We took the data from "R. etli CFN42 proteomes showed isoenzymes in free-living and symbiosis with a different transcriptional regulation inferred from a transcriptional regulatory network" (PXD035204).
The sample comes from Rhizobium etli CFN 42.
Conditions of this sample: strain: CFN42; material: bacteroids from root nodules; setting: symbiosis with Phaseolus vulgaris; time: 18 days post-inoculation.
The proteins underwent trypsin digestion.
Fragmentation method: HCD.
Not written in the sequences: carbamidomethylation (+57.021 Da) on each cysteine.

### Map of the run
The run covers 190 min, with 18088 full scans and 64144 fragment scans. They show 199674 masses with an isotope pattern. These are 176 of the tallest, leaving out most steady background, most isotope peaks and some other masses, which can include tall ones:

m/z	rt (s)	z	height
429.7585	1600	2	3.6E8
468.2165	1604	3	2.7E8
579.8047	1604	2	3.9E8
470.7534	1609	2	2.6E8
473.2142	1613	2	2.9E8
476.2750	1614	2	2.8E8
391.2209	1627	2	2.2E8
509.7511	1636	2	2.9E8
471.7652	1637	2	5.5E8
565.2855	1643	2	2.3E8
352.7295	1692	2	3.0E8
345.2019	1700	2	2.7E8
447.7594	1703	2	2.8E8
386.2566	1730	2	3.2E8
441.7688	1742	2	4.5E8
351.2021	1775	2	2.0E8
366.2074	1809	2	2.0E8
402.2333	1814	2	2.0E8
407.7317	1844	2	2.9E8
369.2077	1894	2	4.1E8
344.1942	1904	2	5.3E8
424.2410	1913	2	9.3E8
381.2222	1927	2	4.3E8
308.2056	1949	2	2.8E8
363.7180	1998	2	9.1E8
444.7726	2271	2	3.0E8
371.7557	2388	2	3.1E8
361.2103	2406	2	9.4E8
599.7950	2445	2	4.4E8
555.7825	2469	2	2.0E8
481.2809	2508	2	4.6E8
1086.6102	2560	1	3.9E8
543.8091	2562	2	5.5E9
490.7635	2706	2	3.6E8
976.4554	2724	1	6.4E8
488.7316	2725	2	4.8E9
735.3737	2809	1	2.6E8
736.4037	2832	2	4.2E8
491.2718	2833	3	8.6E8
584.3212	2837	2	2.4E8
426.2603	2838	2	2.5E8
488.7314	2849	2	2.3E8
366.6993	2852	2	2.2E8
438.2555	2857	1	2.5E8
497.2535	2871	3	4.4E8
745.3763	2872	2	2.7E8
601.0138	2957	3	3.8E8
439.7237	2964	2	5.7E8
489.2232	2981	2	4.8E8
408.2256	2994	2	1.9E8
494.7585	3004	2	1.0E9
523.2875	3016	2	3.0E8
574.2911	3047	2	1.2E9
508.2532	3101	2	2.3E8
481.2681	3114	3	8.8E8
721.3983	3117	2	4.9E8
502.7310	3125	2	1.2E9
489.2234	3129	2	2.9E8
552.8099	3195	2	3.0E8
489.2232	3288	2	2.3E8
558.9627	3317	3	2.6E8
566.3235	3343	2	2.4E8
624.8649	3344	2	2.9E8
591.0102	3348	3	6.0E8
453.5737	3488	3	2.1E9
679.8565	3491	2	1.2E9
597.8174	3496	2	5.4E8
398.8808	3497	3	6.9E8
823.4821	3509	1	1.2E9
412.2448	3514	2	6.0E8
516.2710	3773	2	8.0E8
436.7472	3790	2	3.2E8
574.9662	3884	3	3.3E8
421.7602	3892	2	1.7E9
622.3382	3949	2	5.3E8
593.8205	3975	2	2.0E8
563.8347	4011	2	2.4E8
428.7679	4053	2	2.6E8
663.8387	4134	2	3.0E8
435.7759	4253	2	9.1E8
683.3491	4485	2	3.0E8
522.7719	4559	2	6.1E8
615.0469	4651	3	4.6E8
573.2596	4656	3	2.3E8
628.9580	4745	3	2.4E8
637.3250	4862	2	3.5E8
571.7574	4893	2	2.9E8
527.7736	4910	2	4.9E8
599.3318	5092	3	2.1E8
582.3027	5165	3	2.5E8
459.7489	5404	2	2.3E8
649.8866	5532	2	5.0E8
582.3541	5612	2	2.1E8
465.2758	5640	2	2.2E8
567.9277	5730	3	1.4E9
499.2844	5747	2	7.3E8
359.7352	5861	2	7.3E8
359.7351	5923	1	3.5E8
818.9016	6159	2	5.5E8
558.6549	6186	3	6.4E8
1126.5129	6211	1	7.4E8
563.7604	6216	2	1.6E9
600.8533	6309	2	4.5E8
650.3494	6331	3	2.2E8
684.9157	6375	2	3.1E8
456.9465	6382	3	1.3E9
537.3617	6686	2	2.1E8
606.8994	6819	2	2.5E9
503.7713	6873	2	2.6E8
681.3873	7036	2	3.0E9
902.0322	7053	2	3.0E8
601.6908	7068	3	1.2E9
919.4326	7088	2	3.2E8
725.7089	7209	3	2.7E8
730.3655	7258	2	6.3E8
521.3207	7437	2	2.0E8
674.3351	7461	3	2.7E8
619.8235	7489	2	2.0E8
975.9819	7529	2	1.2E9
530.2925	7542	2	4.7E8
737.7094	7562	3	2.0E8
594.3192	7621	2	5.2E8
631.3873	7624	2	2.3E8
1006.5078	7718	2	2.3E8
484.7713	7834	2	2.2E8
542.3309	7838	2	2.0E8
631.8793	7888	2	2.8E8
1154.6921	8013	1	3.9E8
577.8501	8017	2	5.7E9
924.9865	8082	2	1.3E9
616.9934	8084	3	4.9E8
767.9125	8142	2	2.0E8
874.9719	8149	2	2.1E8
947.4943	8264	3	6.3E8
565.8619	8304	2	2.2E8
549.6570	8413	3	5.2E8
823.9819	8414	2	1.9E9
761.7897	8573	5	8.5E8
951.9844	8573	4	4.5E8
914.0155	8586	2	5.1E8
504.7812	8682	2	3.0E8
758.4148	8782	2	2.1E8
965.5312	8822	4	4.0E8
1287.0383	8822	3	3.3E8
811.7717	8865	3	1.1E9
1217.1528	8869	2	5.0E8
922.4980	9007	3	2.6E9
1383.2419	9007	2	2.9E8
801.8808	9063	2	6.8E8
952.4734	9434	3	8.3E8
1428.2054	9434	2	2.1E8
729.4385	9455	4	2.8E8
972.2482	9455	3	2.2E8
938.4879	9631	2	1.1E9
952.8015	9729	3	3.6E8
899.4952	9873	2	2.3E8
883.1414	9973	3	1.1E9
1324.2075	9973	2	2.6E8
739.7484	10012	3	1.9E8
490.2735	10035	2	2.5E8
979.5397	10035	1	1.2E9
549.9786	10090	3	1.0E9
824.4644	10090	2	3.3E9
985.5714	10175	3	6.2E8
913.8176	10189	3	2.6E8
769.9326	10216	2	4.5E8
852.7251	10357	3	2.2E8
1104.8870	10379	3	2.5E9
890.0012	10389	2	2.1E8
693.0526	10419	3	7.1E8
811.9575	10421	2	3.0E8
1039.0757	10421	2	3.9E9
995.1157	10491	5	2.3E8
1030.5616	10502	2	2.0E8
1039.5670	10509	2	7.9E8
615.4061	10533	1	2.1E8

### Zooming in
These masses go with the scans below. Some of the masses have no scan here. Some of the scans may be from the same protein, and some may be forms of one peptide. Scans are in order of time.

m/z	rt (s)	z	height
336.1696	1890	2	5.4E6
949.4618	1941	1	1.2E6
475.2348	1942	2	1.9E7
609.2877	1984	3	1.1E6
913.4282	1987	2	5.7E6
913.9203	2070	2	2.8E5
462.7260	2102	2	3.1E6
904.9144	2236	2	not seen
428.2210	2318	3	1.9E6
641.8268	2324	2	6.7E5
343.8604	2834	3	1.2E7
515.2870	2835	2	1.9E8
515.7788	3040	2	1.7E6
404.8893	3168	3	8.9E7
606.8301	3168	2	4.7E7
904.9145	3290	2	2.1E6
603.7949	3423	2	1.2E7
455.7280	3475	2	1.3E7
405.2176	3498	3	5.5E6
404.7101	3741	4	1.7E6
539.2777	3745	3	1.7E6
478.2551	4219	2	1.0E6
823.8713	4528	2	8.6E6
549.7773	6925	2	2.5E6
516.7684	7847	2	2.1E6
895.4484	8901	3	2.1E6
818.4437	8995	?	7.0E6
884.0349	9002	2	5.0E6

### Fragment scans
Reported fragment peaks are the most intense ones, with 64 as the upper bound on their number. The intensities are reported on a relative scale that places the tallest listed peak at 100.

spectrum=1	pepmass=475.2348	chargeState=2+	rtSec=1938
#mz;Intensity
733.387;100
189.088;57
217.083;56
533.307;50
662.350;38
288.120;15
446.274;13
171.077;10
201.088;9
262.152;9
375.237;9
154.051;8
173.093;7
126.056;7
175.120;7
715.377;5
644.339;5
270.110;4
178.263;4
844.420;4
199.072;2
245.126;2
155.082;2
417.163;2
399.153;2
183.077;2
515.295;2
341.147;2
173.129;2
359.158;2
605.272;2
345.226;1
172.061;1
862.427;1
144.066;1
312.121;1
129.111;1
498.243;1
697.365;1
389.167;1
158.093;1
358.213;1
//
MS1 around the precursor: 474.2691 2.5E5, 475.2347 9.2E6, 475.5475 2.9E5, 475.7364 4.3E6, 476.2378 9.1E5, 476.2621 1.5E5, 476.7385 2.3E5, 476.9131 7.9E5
What each peak is: 158.093: y1-NH3 | 173.093: internal EA-CO | 175.120: y1 | 183.077: internal EA-H2O | 189.088: a2 | 199.072: b2-H2O | 201.088: internal EA | 217.083: b2 | 245.126: y2-NH3 | 262.152: y2 | 270.110: b3-H2O | 288.120: b3 | 358.213: y3-NH3 | 359.158: internal AESA | 375.237: y3 | 389.167: a4 | 399.153: b4-H2O | 417.163: b4 | 446.274: y4 | 515.295: y5-H2O | 533.307: y5 | 644.339: y6-H2O | 662.350: y6 | 715.377: y7-H2O | 733.387: y7 | 844.420: y8-H2O | 862.427: y8
Candidate sequences:
  SEAESAISR (confidence 0.99)

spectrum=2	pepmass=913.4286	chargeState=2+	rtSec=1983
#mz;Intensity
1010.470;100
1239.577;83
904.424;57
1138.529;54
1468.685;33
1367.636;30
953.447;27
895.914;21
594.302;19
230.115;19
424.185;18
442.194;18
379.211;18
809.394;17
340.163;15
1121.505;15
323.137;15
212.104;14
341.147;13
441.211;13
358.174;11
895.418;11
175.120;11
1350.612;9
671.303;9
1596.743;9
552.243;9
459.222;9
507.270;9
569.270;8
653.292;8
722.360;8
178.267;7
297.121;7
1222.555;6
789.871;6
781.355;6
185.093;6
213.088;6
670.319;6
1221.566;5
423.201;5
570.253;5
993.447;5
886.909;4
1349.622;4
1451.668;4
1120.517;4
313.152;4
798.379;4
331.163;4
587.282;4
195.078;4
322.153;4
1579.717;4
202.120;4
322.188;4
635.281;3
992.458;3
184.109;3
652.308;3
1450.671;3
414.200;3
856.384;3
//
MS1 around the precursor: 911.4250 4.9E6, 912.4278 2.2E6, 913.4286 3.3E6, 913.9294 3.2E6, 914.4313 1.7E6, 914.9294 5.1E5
What each peak is: 175.120: y1 | 202.120: a2 | 212.104: b2-H2O | 213.088: b2-NH3 | 230.115: b2 | 313.152: internal TQT-H2O | 322.188: y2 | 331.163: internal TQT | 340.163: b3-H2O | 341.147: b3-NH3 | 358.174: b3 | 379.211: y3 | 441.211: b4-H2O | 442.194: b4-NH3 | 459.222: b4 | 507.270: y4 | 569.270: b5-H2O | 570.253: b5-NH3 | 587.282: b5 | 594.302: y5 | 670.319: b6-H2O | 671.303: b6-NH3 | 722.360: y6 | 789.871: y15-H2O^2 | 798.379: b7-H2O | 809.394: y7 | 856.384: b8-NH3 | 904.424: precursor-H2O^2 | 953.447: y9 | 992.458: y10-H2O | 993.447: y10-NH3 | 1010.470: y10 | 1120.517: y11-H2O | 1121.505: y11-NH3 | 1138.529: y11 | 1221.566: y12-H2O | 1222.555: y12-NH3 | 1239.577: y12 | 1349.622: y13-H2O | 1350.612: y13-NH3 | 1367.636: y13 | 1450.671: y14-H2O | 1451.668: y14-NH3 | 1468.685: y14 | 1579.717: y15-NH3 | 1596.743: y15
Candidate sequences:
  QTQTQTQGGSSQSQGFR (confidence 0.99)

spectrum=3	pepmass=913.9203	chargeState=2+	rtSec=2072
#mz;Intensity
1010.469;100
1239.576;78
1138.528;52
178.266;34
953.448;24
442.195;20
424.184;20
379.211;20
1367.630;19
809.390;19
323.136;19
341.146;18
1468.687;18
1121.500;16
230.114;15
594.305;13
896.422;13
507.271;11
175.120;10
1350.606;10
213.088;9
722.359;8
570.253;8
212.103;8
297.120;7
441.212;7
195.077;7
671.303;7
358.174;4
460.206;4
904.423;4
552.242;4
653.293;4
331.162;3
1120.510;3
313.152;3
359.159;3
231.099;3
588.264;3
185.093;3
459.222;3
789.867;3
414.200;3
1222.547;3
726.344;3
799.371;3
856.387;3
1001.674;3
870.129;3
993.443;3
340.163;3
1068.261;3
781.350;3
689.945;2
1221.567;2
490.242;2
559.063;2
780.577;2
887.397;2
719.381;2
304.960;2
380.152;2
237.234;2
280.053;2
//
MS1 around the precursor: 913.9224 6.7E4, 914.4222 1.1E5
Compared with scan 2, this peptide measures about 0.98 Da heavier. The peaks in common include that scan's y6, y7, y9, y10, y11, y12, y13 and y14. Moved by the same mass: scan 2's b2 to 231.099, b3 to 359.159, b4 to 460.206, b5 to 588.264.
What each peak is: 175.120: y1 | 212.103: internal TQ-H2O | 213.088: b2-H2O | 230.114: internal TQ | 231.099: b2 | 331.162: a3 | 340.163: internal QTQ-H2O | 341.146: b3-H2O | 358.174: internal QTQ | 359.159: b3 | 379.211: y3 | 442.195: b4-H2O | 459.222: internal TQTQ | 460.206: b4 | 490.242: y4-NH3 | 507.271: y4 | 570.253: b5-H2O | 588.264: b5 | 594.305: y5 | 671.303: b6-H2O | 722.359: y6 | 789.867: y15-H2O^2 | 799.371: b7-H2O | 809.390: y7 | 856.387: b8-H2O | 896.422: y8 | 953.448: y9 | 993.443: y10-NH3 | 1010.469: y10 | 1120.510: y11-H2O | 1121.500: y11-NH3 | 1138.528: y11 | 1221.567: y12-H2O | 1222.547: y12-NH3 | 1239.576: y12 | 1350.606: y13-NH3 | 1367.630: y13 | 1468.687: y14
Candidate sequences:
  Q[+0.9840]TQTQTQGGSSQSQGFR (confidence 0.90)

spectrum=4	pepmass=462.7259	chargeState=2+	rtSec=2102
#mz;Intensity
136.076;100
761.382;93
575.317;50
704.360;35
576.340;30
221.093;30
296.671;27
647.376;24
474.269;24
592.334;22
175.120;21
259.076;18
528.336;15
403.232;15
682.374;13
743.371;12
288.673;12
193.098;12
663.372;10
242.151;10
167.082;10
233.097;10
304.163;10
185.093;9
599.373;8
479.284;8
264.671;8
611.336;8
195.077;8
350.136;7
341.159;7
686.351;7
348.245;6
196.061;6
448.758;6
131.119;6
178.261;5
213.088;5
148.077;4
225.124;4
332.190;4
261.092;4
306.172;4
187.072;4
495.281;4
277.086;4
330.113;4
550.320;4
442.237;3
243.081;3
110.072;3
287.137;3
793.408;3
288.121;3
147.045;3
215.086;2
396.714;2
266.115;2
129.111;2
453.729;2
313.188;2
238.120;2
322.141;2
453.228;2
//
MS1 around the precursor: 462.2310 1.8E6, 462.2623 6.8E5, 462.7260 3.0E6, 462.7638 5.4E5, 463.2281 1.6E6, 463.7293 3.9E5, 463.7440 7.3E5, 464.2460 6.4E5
What each peak is: 136.076: Y immonium | 175.120: y1 | 187.072: internal GE | 193.098: a2 | 221.093: b2 | 287.137: y2-NH3 | 288.121: internal GET | 304.163: y2 | 322.141: a3 | 350.136: b3 | 403.232: y3 | 474.269: y4 | 575.317: y5 | 686.351: y6-H2O | 704.360: y6 | 743.371: y7-H2O | 761.382: y7
Candidate sequences:
  YGETAVER (confidence 0.99)

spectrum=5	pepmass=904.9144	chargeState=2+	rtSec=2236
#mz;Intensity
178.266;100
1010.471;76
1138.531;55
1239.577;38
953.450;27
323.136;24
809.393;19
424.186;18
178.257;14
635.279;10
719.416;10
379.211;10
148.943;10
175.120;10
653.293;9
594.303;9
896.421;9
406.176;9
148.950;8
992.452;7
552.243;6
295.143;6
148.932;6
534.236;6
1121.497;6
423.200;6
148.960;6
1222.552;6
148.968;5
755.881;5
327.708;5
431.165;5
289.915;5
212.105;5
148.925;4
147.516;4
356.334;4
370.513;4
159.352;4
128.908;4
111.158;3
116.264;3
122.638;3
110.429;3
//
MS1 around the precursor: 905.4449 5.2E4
Compared with scan 2, the neutral mass is about 17.03 Da lighter. Recurring here: that scan's y1, y3, y5, y7, y9, y10, y11 and y12.
What each peak is: 175.120: y1 | 323.136: b3-H2O | 379.211: y3 | 424.186: b4-H2O | 552.243: b5-H2O | 594.303: y5 | 653.293: b6-H2O | 809.393: y7 | 896.421: y8 | 953.450: y9 | 992.452: y10-H2O | 1010.471: y10 | 1121.497: y11-NH3 | 1138.531: y11 | 1222.552: y12-NH3 | 1239.577: y12
Candidate sequences:
  [-17.0265]-QTQTQTQGGSSQSQGFR (confidence 0.99)

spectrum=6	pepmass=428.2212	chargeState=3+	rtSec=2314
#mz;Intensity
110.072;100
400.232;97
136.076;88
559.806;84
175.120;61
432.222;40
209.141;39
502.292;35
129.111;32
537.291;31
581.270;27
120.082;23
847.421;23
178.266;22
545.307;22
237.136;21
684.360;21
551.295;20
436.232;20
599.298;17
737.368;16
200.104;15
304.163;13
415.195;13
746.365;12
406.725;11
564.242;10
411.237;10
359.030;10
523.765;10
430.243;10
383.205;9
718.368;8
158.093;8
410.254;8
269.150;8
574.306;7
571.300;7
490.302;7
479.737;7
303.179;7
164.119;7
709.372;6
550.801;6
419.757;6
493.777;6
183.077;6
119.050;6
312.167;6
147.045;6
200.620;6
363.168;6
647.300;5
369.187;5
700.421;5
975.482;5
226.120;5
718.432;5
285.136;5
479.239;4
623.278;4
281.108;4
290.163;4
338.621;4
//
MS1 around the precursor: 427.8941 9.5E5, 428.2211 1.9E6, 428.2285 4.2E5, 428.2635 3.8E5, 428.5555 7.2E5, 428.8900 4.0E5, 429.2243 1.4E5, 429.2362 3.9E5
What each peak is: 110.072: H immonium | 120.082: F immonium | 136.076: Y immonium | 158.093: y1-NH3 | 175.120: y1 | 200.104: internal AQ | 200.620: y3^2 | 209.141: a2 | 226.120: internal PQ | 237.136: b2 | 269.150: y4^2 | 285.136: internal FH | 290.163: b3-H2O | 303.179: y2 | 363.168: internal AQY | 383.205: y3-NH3 | 400.232: y3 | 436.232: b4 | 479.737: y7-NH3^2 | 523.765: y8^2 | 537.291: y4 | 571.300: a5 | 599.298: b5 | 684.360: y5 | 718.368: a6 | 746.365: b6 | 847.421: y6 | 975.482: y7
Candidate sequences:
  HVAQYFHPQR (confidence 0.99)

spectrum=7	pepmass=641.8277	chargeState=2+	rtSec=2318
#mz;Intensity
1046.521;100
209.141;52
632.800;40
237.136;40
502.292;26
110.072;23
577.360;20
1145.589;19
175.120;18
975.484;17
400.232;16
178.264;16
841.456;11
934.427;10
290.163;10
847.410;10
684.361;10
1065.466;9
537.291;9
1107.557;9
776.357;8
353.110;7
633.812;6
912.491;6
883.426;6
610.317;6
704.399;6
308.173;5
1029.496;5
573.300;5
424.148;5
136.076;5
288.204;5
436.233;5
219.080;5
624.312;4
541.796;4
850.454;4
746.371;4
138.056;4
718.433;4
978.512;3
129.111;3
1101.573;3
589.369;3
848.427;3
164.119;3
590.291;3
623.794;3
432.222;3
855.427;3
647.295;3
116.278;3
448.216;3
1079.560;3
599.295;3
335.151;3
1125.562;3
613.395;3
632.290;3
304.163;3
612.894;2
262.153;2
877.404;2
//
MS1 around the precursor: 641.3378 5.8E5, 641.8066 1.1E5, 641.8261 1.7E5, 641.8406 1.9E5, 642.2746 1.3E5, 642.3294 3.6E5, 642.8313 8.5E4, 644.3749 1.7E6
Same neutral mass as scan 6, at another charge and at about the same time. Shared peaks include scan 6's b4, b5, b6, y1, y3, y4, y5 and y7.
What each peak is: 110.072: H immonium | 136.076: Y immonium | 175.120: y1 | 209.141: a2 | 237.136: b2 | 290.163: b3-H2O | 308.173: b3 | 400.232: y3 | 436.233: b4 | 537.291: y4 | 573.300: y9^2 | 599.295: b5 | 684.361: y5 | 746.371: b6 | 855.427: a7 | 883.426: b7 | 975.484: y7 | 1029.496: y8-NH3 | 1046.521: y8 | 1145.589: y9
Candidate sequences:
  HVAQYFHPQR (confidence 0.99)

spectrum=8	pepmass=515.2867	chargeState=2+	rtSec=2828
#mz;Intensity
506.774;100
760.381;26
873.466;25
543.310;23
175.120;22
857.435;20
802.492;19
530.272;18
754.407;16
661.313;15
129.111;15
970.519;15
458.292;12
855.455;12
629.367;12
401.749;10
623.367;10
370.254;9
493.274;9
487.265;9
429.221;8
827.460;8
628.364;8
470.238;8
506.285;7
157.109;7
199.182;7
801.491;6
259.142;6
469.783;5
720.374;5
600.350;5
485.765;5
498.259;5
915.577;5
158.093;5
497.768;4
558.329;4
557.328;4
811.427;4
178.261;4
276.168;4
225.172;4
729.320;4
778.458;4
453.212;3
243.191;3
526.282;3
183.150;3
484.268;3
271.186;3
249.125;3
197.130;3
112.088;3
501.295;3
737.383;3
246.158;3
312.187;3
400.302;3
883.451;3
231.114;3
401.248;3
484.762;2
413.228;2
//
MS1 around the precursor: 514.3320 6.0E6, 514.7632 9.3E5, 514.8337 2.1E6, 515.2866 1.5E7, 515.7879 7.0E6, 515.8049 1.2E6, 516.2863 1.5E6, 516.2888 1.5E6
What each peak is: 112.088: R-NH3 immonium | 157.109: y1-H2O | 158.093: y1-NH3 | 175.120: y1 | 259.142: y2-NH3 | 276.168: y2 | 470.238: y4-NH3 | 487.265: y4 | 506.285: precursor-H2O^2 | 506.774: precursor-NH3^2 | 526.282: b4-NH3 | 543.310: b4 | 600.350: y5 | 737.383: b6-NH3 | 754.407: b6 | 760.381: y6 | 827.460: a7 | 855.455: b7 | 873.466: y7
Candidate sequences:
  RLCLPNTR (confidence 0.50)
  RICLPNTR (confidence 0.50)

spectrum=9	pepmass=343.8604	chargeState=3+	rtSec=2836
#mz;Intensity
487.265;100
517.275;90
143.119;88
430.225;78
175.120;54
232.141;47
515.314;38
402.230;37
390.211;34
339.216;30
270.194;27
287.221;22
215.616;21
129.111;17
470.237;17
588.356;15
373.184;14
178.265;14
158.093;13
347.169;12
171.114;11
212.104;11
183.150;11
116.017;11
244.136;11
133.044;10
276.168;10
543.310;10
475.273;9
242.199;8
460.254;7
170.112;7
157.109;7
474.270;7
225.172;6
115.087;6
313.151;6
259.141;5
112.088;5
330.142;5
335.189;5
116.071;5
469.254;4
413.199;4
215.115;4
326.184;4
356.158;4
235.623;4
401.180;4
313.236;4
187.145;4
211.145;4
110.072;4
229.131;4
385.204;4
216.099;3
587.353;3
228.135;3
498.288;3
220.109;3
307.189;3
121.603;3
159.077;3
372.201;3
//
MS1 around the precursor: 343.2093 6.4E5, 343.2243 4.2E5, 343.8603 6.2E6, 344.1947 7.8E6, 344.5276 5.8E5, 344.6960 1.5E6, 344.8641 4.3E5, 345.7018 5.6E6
What each peak is: 112.088: R-NH3 immonium | 133.044: C(cam) immonium | 157.109: y1-H2O | 158.093: y1-NH3 | 175.120: y1 | 183.150: internal LP-CO | 211.145: internal LP | 212.104: internal PN | 215.616: b3^2 | 216.099: internal NT | 235.623: y4-NH3^2 | 242.199: a2 | 244.136: y4^2 | 259.141: y2-NH3 | 270.194: b2 | 276.168: y2 | 313.151: internal PNT | 372.201: y3-H2O | 373.184: y3-NH3 | 390.211: y3 | 402.230: a3 | 413.199: b3-NH3 | 430.225: b3 | 469.254: y4-H2O | 470.237: y4-NH3 | 487.265: y4 | 515.314: a4 | 543.310: b4
Candidate sequences:
  RLCLPNTR (confidence 0.50)
  RICLPNTR (confidence 0.50)

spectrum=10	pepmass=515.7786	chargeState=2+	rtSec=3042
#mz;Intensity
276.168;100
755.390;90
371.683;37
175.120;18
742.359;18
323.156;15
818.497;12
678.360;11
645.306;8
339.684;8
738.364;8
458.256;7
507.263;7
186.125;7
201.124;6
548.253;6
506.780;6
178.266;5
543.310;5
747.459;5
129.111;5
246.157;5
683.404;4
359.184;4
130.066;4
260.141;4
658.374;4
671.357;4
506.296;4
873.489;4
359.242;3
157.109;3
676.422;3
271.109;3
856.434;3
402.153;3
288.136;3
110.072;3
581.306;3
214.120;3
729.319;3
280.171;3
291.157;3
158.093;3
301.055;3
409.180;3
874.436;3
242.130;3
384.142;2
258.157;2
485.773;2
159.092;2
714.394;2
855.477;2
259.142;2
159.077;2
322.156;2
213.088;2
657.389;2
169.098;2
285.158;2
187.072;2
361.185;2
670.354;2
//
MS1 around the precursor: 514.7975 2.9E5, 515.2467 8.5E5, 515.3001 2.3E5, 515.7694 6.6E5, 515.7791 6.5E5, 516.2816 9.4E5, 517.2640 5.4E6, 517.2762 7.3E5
What each peak is: 157.109: y1-H2O | 158.093: y1-NH3 | 175.120: y1 | 213.088: internal PN[+0.9840] | 258.157: y2-H2O | 259.142: y2-NH3 | 276.168: y2 | 507.263: precursor-NH3^2 | 543.310: b4 | 738.364: b6-NH3 | 755.390: b6 | 856.434: b7
Candidate sequences:
  RLCLPN[+0.9840]TR (confidence 0.50)
  RICLPN[+0.9840]TR (confidence 0.50)

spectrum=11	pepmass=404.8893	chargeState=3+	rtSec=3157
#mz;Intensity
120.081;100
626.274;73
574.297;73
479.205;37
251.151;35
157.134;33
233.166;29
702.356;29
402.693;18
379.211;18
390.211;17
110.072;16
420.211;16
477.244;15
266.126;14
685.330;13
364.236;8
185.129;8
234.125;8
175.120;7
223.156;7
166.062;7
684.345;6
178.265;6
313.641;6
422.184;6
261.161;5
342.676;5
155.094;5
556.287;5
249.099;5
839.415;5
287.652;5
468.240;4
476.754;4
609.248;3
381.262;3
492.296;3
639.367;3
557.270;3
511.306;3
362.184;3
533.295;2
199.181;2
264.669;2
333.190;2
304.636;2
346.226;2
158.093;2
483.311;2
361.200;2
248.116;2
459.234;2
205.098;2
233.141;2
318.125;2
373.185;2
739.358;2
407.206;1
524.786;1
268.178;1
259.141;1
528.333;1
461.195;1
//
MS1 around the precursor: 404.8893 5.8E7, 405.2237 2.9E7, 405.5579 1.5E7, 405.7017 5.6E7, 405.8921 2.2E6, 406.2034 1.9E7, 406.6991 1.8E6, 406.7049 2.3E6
What each peak is: 110.072: H immonium | 120.081: F immonium | 158.093: y1-NH3 | 175.120: y1 | 223.156: internal LH-CO | 233.166: a2 | 251.151: internal LH | 259.141: y2-NH3 | 261.161: b2 | 266.126: internal HQ | 287.652: y6^2 | 333.190: y3 | 342.676: y7-H2O^2 | 364.236: internal LLH | 373.185: y4-NH3 | 379.211: internal LHQ | 390.211: y4 | 420.211: y8^2 | 459.234: y5-H2O | 468.240: y9-NH3^2 | 476.754: y9^2 | 477.244: y5 | 483.311: a4 | 492.296: internal LLHQ | 511.306: b4 | 524.786: y10-NH3^2 | 533.295: y10^2 | 556.287: y6-H2O | 557.270: y6-NH3 | 574.297: y6 | 639.367: b5 | 684.345: y7-H2O | 685.330: y7-NH3 | 702.356: y7 | 839.415: y8
Candidate sequences:
  FLLHQPSGGTR (confidence 0.99)
Probable co-eluting peptide: ALFGSCR, charge 2, m/z 405.70; its peaks: 185.129: b2 | 422.184: y3 | 479.205: y4 | 626.274: y5 | 739.358: y6

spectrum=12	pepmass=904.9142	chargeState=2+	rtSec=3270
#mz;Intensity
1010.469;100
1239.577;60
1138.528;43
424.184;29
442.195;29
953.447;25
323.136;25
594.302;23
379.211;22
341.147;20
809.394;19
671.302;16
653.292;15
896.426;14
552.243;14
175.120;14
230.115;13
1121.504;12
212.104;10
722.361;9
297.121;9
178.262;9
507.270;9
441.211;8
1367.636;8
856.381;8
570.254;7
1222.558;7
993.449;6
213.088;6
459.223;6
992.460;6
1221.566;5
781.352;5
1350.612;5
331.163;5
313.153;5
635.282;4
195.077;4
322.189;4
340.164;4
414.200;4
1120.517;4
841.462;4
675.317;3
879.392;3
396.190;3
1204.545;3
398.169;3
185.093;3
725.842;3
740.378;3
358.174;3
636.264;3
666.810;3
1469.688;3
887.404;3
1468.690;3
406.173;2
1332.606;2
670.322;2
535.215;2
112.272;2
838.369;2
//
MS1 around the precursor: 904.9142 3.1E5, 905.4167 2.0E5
Same precursor as scan 5, but 17 min later. Recurring here: that scan's y3, y5, y7, y8, y9, y10, y11 and y12.
What each peak is: 175.120: y1 | 185.093: a2 | 195.077: b2-H2O | 212.104: internal TQ-H2O | 213.088: b2 | 230.115: internal TQ | 313.153: a3 | 322.189: y2 | 323.136: b3-H2O | 331.163: internal TQT | 340.164: internal QTQ-H2O | 341.147: b3 | 358.174: internal QTQ | 379.211: y3 | 414.200: a4 | 424.184: b4-H2O | 442.195: b4 | 459.223: internal TQTQ | 507.270: y4 | 552.243: b5-H2O | 570.254: b5 | 594.302: y5 | 653.292: b6-H2O | 671.302: b6 | 675.317: y13-H2O^2 | 722.361: y6 | 725.842: y14-H2O^2 | 781.352: b7-H2O | 809.394: y7 | 838.369: b8-H2O | 856.381: b8 | 879.392: y8-NH3 | 896.426: y8 | 953.447: y9 | 992.460: y10-H2O | 993.449: y10-NH3 | 1010.469: y10 | 1120.517: y11-H2O | 1121.504: y11-NH3 | 1138.528: y11 | 1221.566: y12-H2O | 1222.558: y12-NH3 | 1239.577: y12 | 1350.612: y13-NH3 | 1367.636: y13 | 1468.690: y14 | 1469.688: y14 iso1
Candidate sequences:
  [-17.0265]-QTQTQTQGGSSQSQGFR (confidence 0.99)

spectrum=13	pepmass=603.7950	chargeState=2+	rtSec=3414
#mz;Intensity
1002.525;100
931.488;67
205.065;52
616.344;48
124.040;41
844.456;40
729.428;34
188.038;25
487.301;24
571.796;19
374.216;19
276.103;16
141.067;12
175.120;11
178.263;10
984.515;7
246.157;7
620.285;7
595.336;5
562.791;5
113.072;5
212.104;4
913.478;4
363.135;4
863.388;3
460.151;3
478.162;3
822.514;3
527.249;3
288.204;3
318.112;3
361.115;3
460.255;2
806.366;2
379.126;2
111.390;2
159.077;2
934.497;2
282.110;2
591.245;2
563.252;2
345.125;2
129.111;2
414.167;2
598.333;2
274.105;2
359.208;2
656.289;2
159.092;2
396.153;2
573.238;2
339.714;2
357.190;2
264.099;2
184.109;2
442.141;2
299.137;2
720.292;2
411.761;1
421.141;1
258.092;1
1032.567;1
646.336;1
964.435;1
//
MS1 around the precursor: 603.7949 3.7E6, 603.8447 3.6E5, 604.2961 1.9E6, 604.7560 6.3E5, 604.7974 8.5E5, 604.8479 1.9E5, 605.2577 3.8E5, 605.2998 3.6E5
What each peak is: 141.067: b2-CH4SO | 159.077: internal AS | 175.120: y1 | 205.065: b2 | 212.104: b3-CH4SO | 246.157: y2 | 258.092: b3-H2O | 274.105: internal ASD | 276.103: b3 | 299.137: b4-CH4SO | 345.125: b4-H2O | 357.190: y3-NH3 | 363.135: b4 | 374.216: y3 | 421.141: internal M[+15.9949]ASD | 460.151: b5-H2O | 478.162: b5 | 487.301: y4 | 527.249: b6-CH4SO | 563.252: a6 | 571.796: precursor-CH4SO^2 | 573.238: b6-H2O | 591.245: b6 | 598.333: y5-H2O | 616.344: y5 | 656.289: b7-CH4SO | 720.292: b7 | 729.428: y6 | 844.456: y7 | 913.478: y8-H2O | 931.488: y8 | 984.515: y9-H2O | 1002.525: y9
Candidate sequences:
  GM[+15.9949]ASDIEIQAR (confidence 0.99)

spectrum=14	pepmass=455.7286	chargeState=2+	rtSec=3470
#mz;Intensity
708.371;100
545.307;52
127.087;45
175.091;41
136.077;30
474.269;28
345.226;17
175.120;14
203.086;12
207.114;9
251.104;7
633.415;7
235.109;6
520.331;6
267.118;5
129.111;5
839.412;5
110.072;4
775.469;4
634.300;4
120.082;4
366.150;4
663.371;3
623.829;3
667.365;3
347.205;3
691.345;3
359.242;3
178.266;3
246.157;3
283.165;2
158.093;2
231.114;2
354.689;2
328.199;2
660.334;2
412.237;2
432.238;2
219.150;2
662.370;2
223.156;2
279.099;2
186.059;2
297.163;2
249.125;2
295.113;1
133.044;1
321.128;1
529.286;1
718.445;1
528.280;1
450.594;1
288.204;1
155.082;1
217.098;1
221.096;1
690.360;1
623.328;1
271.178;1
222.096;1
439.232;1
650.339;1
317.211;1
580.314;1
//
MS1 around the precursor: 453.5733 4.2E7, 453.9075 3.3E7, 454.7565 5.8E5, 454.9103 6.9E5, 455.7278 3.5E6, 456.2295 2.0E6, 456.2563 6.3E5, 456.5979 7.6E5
What each peak is: 136.077: Y immonium | 158.093: y1-NH3 | 175.091: a2 | 175.120: y1 | 203.086: b2 | 207.114: internal YA-CO | 235.109: internal YA | 267.118: internal MY-CO | 271.178: y2-NH3 | 288.204: y2 | 295.113: internal MY | 328.199: y3-NH3 | 345.226: y3 | 354.689: y6^2 | 366.150: b3 | 474.269: y4 | 528.280: y5-NH3 | 545.307: y5 | 690.360: y6-H2O | 691.345: y6-NH3 | 708.371: y6 | 839.412: y7
Candidate sequences:
  AMYAEGLR (confidence 0.99)

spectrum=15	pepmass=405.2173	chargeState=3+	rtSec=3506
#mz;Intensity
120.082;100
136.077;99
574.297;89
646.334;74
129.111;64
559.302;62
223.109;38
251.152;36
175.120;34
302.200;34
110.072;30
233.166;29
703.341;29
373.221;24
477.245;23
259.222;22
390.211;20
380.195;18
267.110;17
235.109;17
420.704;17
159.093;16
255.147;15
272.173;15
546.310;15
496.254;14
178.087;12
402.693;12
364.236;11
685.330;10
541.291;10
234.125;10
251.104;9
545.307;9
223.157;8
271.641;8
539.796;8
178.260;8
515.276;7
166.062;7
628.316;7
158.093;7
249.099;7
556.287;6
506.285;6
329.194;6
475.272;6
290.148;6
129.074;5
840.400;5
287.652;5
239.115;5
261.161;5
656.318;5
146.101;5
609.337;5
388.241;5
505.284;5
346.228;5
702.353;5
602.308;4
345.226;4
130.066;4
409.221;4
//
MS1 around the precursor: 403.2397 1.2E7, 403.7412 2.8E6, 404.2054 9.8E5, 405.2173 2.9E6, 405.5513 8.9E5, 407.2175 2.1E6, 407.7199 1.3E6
Against scan 11, this peptide measures about 0.98 Da heavier. The peaks in common include scan 11's b2, y1, y4, y5, y6 and y6^2. Shifted by that mass, divided by the ion's charge: scan 11's y7 to 703.341, y8 to 840.400, y8^2 to 420.704.
What each peak is: 110.072: H immonium | 120.082: F immonium | 158.093: y1-NH3 | 175.120: y1 | 233.166: a2 | 261.161: b2 | 287.652: y6^2 | 364.236: internal LLH | 380.195: internal LHQ[+0.9840] | 390.211: y4 | 420.704: y8^2 | 477.245: y5 | 556.287: y6-H2O | 574.297: y6 | 685.330: y7-H2O | 703.341: y7 | 840.400: y8
Candidate sequences:
  FLLHQ[+0.9840]PSGGTR (confidence 0.98)

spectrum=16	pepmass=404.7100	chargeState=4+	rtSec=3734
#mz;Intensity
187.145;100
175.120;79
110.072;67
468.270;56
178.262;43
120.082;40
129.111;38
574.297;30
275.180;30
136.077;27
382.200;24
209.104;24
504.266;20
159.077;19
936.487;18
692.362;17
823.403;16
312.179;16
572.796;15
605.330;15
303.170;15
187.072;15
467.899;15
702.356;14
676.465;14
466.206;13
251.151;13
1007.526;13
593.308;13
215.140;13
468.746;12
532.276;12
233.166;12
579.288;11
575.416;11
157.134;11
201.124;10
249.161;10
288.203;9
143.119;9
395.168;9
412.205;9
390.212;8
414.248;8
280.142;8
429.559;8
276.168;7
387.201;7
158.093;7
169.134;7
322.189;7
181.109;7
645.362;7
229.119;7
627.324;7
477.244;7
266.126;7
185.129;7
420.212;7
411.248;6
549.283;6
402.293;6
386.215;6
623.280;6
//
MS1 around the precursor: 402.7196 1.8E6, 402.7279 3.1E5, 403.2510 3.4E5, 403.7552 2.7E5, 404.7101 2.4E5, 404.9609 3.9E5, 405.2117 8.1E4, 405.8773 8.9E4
What each peak is: 110.072: H immonium | 157.134: internal AL-CO | 158.093: y1-NH3 | 159.077: internal DA-CO | 175.120: y1 | 181.109: internal AH-CO | 185.129: internal AL | 187.072: internal DA | 187.145: a2 | 201.124: internal LD-CO | 209.104: internal AH | 215.140: b2 | 229.119: internal LD | 280.142: internal AAH | 303.170: y5^2 | 312.179: y2 | 322.189: internal HAL | 382.200: y10^3 | 395.168: internal DAAH | 411.248: y3 | 412.205: y7^2 | 429.559: y12^3 | 467.899: y13^3 | 468.270: y4 | 468.746: y8^2 | 504.266: y9^2 | 572.796: y10^2 | 605.330: y5 | 692.362: y6 | 823.403: y7 | 936.487: y8 | 1007.526: y9
Candidate sequences:
  TLDAAHALMSHGVHR (confidence 0.99)

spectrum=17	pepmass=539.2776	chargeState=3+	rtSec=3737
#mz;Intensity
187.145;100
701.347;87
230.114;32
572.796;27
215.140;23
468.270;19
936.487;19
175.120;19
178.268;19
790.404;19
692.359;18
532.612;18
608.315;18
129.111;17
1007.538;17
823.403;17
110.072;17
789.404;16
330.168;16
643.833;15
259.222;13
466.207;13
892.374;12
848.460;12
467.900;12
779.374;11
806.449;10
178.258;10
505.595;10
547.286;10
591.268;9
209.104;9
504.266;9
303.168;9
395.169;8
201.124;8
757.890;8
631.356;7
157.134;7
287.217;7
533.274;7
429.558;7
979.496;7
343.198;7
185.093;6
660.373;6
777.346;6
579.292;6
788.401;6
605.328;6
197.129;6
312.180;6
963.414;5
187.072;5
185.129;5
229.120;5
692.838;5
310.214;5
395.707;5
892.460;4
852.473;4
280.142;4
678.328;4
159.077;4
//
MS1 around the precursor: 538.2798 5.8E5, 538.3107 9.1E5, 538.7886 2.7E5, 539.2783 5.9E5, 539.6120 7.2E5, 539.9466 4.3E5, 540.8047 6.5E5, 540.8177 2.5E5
Same neutral mass as scan 16, in a different charge state and at about the same time. Recurring here: that scan's y5^2, y6, y7, y8, y9^2, y10^2, y12^3 and y13^3.
What each peak is: 110.072: H immonium | 157.134: internal AL-CO | 159.077: internal DA-CO | 175.120: y1 | 185.129: internal AL | 187.072: internal DA | 187.145: a2 | 197.129: b2-H2O | 201.124: internal LD-CO | 209.104: internal AH | 215.140: b2 | 229.120: internal LD | 280.142: internal AAH | 303.168: y5^2 | 312.180: y2 | 330.168: b3 | 395.169: internal DAAH | 429.558: y12^3 | 467.900: y13^3 | 468.270: y4 | 504.266: y9^2 | 505.595: y14^3 | 533.274: precursor-H2O^3 | 572.796: y10^2 | 605.328: y5 | 608.315: y11^2 | 643.833: y12^2 | 692.359: y6 | 692.838: y13-NH3^2 | 701.347: y13^2 | 757.890: y14^2 | 823.403: y7 | 936.487: y8
Candidate sequences:
  TLDAAHALMSHGVHR (confidence 0.99)

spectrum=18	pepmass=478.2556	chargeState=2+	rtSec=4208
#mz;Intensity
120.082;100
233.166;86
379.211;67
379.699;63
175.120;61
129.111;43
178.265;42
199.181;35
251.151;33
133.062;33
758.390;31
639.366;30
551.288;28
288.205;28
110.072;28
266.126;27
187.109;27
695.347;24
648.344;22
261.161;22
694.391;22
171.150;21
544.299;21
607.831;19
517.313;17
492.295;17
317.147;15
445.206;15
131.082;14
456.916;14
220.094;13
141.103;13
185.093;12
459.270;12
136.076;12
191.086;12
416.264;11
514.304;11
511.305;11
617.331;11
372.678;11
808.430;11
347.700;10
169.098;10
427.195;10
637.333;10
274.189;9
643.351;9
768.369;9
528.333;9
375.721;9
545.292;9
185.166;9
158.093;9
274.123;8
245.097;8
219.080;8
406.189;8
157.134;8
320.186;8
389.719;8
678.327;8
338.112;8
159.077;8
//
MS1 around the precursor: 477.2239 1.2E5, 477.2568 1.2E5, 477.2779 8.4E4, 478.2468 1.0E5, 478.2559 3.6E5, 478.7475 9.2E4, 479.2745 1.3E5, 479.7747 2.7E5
Against scan 11, the neutral mass is about 257.15 Da lighter. Shared peaks include that scan's b2, b4 and b5. Moved by the same mass: that scan's y4 to 133.062 (y2 here), y5 to 220.094 (y3 here), y6 to 317.147 (y4 here), y7 to 445.206 (y5 here).
What each peak is: 110.072: H immonium | 120.082: F immonium | 133.062: y2 | 220.094: y3 | 233.166: a2 | 261.161: b2 | 317.147: y4 | 320.186: b5^2 | 379.211: internal LHQ | 427.195: y5-H2O | 445.206: y5 | 492.295: internal LLHQ | 511.305: b4 | 639.366: b5 | 678.327: y7-NH3 | 695.347: y7 | 808.430: y8
Candidate sequences:
  FLLHQPSGG (confidence 0.99)

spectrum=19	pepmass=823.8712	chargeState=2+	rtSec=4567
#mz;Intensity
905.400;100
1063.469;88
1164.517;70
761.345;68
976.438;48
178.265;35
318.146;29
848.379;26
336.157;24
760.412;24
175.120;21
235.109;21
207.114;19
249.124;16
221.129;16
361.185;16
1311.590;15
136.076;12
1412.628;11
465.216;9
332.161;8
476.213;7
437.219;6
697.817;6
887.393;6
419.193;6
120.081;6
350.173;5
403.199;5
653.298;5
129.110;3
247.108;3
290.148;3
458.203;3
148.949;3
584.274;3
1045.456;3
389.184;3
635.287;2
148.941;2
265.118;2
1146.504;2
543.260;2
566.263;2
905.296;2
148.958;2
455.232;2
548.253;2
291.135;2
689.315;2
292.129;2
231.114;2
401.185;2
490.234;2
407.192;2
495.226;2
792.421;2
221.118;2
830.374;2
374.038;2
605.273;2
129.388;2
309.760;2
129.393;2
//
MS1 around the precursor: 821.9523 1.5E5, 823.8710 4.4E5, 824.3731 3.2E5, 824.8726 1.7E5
What each peak is: 120.081: F immonium | 136.076: Y immonium | 175.120: y1 | 207.114: a2 | 221.129: internal TF-CO | 231.114: internal TF-H2O | 235.109: b2 | 247.108: internal YT-H2O | 249.124: internal TF | 265.118: internal YT | 290.148: y2 | 318.146: b3-H2O | 332.161: internal TFT-H2O | 336.157: b3 | 350.173: internal TFT | 361.185: y3 | 407.192: internal FTSA | 458.203: y4-H2O | 465.216: b4-H2O | 476.213: y4 | 566.263: b5-H2O | 584.274: b5 | 653.298: b6-H2O | 697.817: y14-H2O^2 | 761.345: y7 | 830.374: y8-H2O | 848.379: y8 | 887.393: y9-H2O | 905.400: y9 | 976.438: y10 | 1045.456: y11-H2O | 1063.469: y11 | 1146.504: y12-H2O | 1164.517: y12 | 1311.590: y13 | 1412.628: y14
Candidate sequences:
  AYTFTSAGSPSTDADR (confidence 0.99)

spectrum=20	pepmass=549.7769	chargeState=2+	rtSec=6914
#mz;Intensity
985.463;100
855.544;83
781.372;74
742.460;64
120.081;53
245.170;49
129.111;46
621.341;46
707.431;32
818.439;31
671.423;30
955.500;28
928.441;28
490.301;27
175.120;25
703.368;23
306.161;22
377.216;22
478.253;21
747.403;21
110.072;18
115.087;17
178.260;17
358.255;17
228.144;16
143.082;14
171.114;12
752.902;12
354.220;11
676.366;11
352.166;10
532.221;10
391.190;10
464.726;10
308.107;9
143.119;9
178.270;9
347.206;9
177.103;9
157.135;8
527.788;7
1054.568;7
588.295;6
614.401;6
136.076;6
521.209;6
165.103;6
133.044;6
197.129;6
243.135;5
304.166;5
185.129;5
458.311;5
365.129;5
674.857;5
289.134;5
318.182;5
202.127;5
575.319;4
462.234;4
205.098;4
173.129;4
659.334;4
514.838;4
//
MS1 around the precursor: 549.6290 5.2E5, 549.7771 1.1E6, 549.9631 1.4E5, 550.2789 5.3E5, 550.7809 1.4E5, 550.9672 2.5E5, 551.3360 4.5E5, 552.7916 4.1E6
What each peak is: 120.081: F immonium | 133.044: C(cam) immonium | 143.119: a2 | 171.114: b2 | 175.120: y1 | 318.182: b3 | 365.129: internal GFC | 377.216: y3 | 391.190: y6^2 | 464.726: y7^2 | 490.301: y4 | 621.341: y5 | 781.372: y6 | 928.441: y7 | 985.463: y8
Candidate sequences:
  IGFCMLTTR (confidence 0.99)

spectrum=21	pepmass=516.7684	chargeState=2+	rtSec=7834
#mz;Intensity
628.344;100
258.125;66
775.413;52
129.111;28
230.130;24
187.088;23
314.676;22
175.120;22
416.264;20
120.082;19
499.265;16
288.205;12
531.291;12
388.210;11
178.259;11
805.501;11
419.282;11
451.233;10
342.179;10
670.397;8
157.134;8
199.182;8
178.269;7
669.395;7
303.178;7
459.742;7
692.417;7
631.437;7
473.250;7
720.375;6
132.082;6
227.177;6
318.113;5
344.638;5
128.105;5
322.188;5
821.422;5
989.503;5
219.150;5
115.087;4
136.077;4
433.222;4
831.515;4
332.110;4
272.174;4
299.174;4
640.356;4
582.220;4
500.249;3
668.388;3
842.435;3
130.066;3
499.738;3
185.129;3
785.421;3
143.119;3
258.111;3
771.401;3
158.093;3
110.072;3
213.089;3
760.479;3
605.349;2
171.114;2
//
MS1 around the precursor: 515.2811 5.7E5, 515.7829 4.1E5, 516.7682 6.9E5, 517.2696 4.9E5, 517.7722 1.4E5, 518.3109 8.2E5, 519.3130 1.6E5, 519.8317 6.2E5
What each peak is: 120.082: F immonium | 157.134: internal IA-CO | 158.093: y1-NH3 | 175.120: y1 | 185.129: internal IA | 213.089: internal PD | 230.130: a2 | 258.125: b2 | 303.178: y3 | 314.676: y6^2 | 388.210: y7^2 | 416.264: y4 | 531.291: y5 | 628.344: y6 | 775.413: y7
Candidate sequences:
  AWFPDIAGR (confidence 0.99)

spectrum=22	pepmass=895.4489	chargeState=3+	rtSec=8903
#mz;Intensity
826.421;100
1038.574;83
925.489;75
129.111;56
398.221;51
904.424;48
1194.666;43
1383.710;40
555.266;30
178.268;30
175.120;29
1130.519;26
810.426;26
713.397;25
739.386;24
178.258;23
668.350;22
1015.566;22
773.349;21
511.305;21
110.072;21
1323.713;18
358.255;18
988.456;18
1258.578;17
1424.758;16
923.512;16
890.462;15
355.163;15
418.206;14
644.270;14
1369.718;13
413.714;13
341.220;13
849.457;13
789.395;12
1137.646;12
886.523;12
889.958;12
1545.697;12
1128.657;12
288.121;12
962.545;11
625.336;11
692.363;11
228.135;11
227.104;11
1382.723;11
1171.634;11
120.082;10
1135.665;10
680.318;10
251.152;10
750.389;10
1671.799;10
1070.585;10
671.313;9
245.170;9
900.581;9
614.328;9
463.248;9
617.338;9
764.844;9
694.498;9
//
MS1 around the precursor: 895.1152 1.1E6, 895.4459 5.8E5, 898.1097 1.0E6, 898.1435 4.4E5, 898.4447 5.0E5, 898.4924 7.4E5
What each peak is: 110.072: H immonium | 120.082: F immonium | 175.120: y1 | 227.104: internal PE | 251.152: internal HL | 288.121: internal TEG | 355.163: internal PEQ | 398.221: b3 | 413.714: y7^2 | 418.206: y3 | 463.248: y8^2 | 511.305: b4 | 555.266: y4 | 668.350: y5 | 671.313: b11-H2O^2 | 680.318: b11^2 | 739.386: y6 | 773.349: b13^2 | 789.395: b6 | 826.421: y7 | 889.958: y16^2 | 890.462: y16^2 iso1 | 904.424: b7 | 925.489: y8 | 1038.574: y9 | 1130.519: b9 | 1137.646: y10 | 1194.666: y11 | 1258.578: b10 | 1323.713: y12 | 1424.758: y13 | 1545.697: b13
Candidate sequences:
  LFHLYDDPEQTEGVLVSAIHNER with an M+2 precursor (confidence 0.99)

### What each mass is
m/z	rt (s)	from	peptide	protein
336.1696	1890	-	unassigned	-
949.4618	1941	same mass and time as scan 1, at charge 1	SEAESAISR	Hypothetical conserved protein (Q2K8A0)
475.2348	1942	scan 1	SEAESAISR	Hypothetical conserved protein (Q2K8A0)
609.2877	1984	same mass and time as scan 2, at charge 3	QTQTQTQGGSSQSQGFR	Hypothetical conserved protein (Q2K8A0)
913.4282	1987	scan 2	QTQTQTQGGSSQSQGFR	Hypothetical conserved protein (Q2K8A0)
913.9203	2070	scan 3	Q[+0.9840]TQTQTQGGSSQSQGFR	Hypothetical conserved protein (Q2K8A0)
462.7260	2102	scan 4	YGETAVER	Hypothetical conserved protein (Q2K6F3)
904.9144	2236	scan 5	[-17.0265]-QTQTQTQGGSSQSQGFR	Hypothetical conserved protein (Q2K8A0)
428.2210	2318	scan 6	HVAQYFHPQR	Hypothetical conserved protein (Q2K6F3)
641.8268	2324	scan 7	HVAQYFHPQR	Hypothetical conserved protein (Q2K6F3)
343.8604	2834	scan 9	RLCLPNTR (I or L uncertain)	clpP3
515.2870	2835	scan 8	RLCLPNTR (I or L uncertain)	clpP3
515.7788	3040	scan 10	RLCLPN[+0.9840]TR (I or L uncertain)	clpP3
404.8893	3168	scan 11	FLLHQPSGGTR	clpP3
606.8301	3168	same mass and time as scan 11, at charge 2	FLLHQPSGGTR	clpP3
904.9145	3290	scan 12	[-17.0265]-QTQTQTQGGSSQSQGFR	Hypothetical conserved protein (Q2K8A0)
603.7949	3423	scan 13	GM[+15.9949]ASDIEIQAR	clpP3
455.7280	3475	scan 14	AMYAEGLR	Hypothetical conserved protein (Q2K8A0)
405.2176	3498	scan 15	FLLHQ[+0.9840]PSGGTR	clpP3
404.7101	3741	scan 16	TLDAAHALMSHGVHR	Hypothetical conserved protein (Q2K6F3)
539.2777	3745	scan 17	TLDAAHALMSHGVHR	Hypothetical conserved protein (Q2K6F3)
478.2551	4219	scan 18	FLLHQPSGG	clpP3
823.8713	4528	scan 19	AYTFTSAGSPSTDADR	Hypothetical conserved protein (Q2K8A0)
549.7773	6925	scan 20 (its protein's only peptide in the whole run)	IGFCMLTTR	Pyridoxamine 5'-phosphate oxidase-like protein (A0AAN1EMC8) (rests on one peptide)
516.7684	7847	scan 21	AWFPDIAGR	Hypothetical conserved protein (Q2K6F3)
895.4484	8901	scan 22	LFHLYDDPEQTEGVLVSAIHNER with an M+2 precursor	Hypothetical conserved protein (Q2K6F3)
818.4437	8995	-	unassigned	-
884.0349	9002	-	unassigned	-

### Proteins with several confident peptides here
- Scans 1, 2, 3, 5, 12, 14 and 19: 4 peptides of Hypothetical conserved protein (RHE_CH02153, Q2K8A0). These scans cover residues 67-75, 124-131 and 228-260 of its 263 residues.
- Scans 4, 6, 7, 16, 17, 21 and 22: 5 peptides of Hypothetical conserved protein (RHE_CH02815, Q2K6F3). These scans cover residues 161-183, 268-277, 359-367 and 401-423 of its 514 residues.
- Scans 8, 9, 10, 11, 13, 15 and 18: 4 peptides of ATP-dependent Clp protease proteolytic subunit 3 (clpP3, Q2K5Q0). These scans cover residues 110-139 of its 194 residues.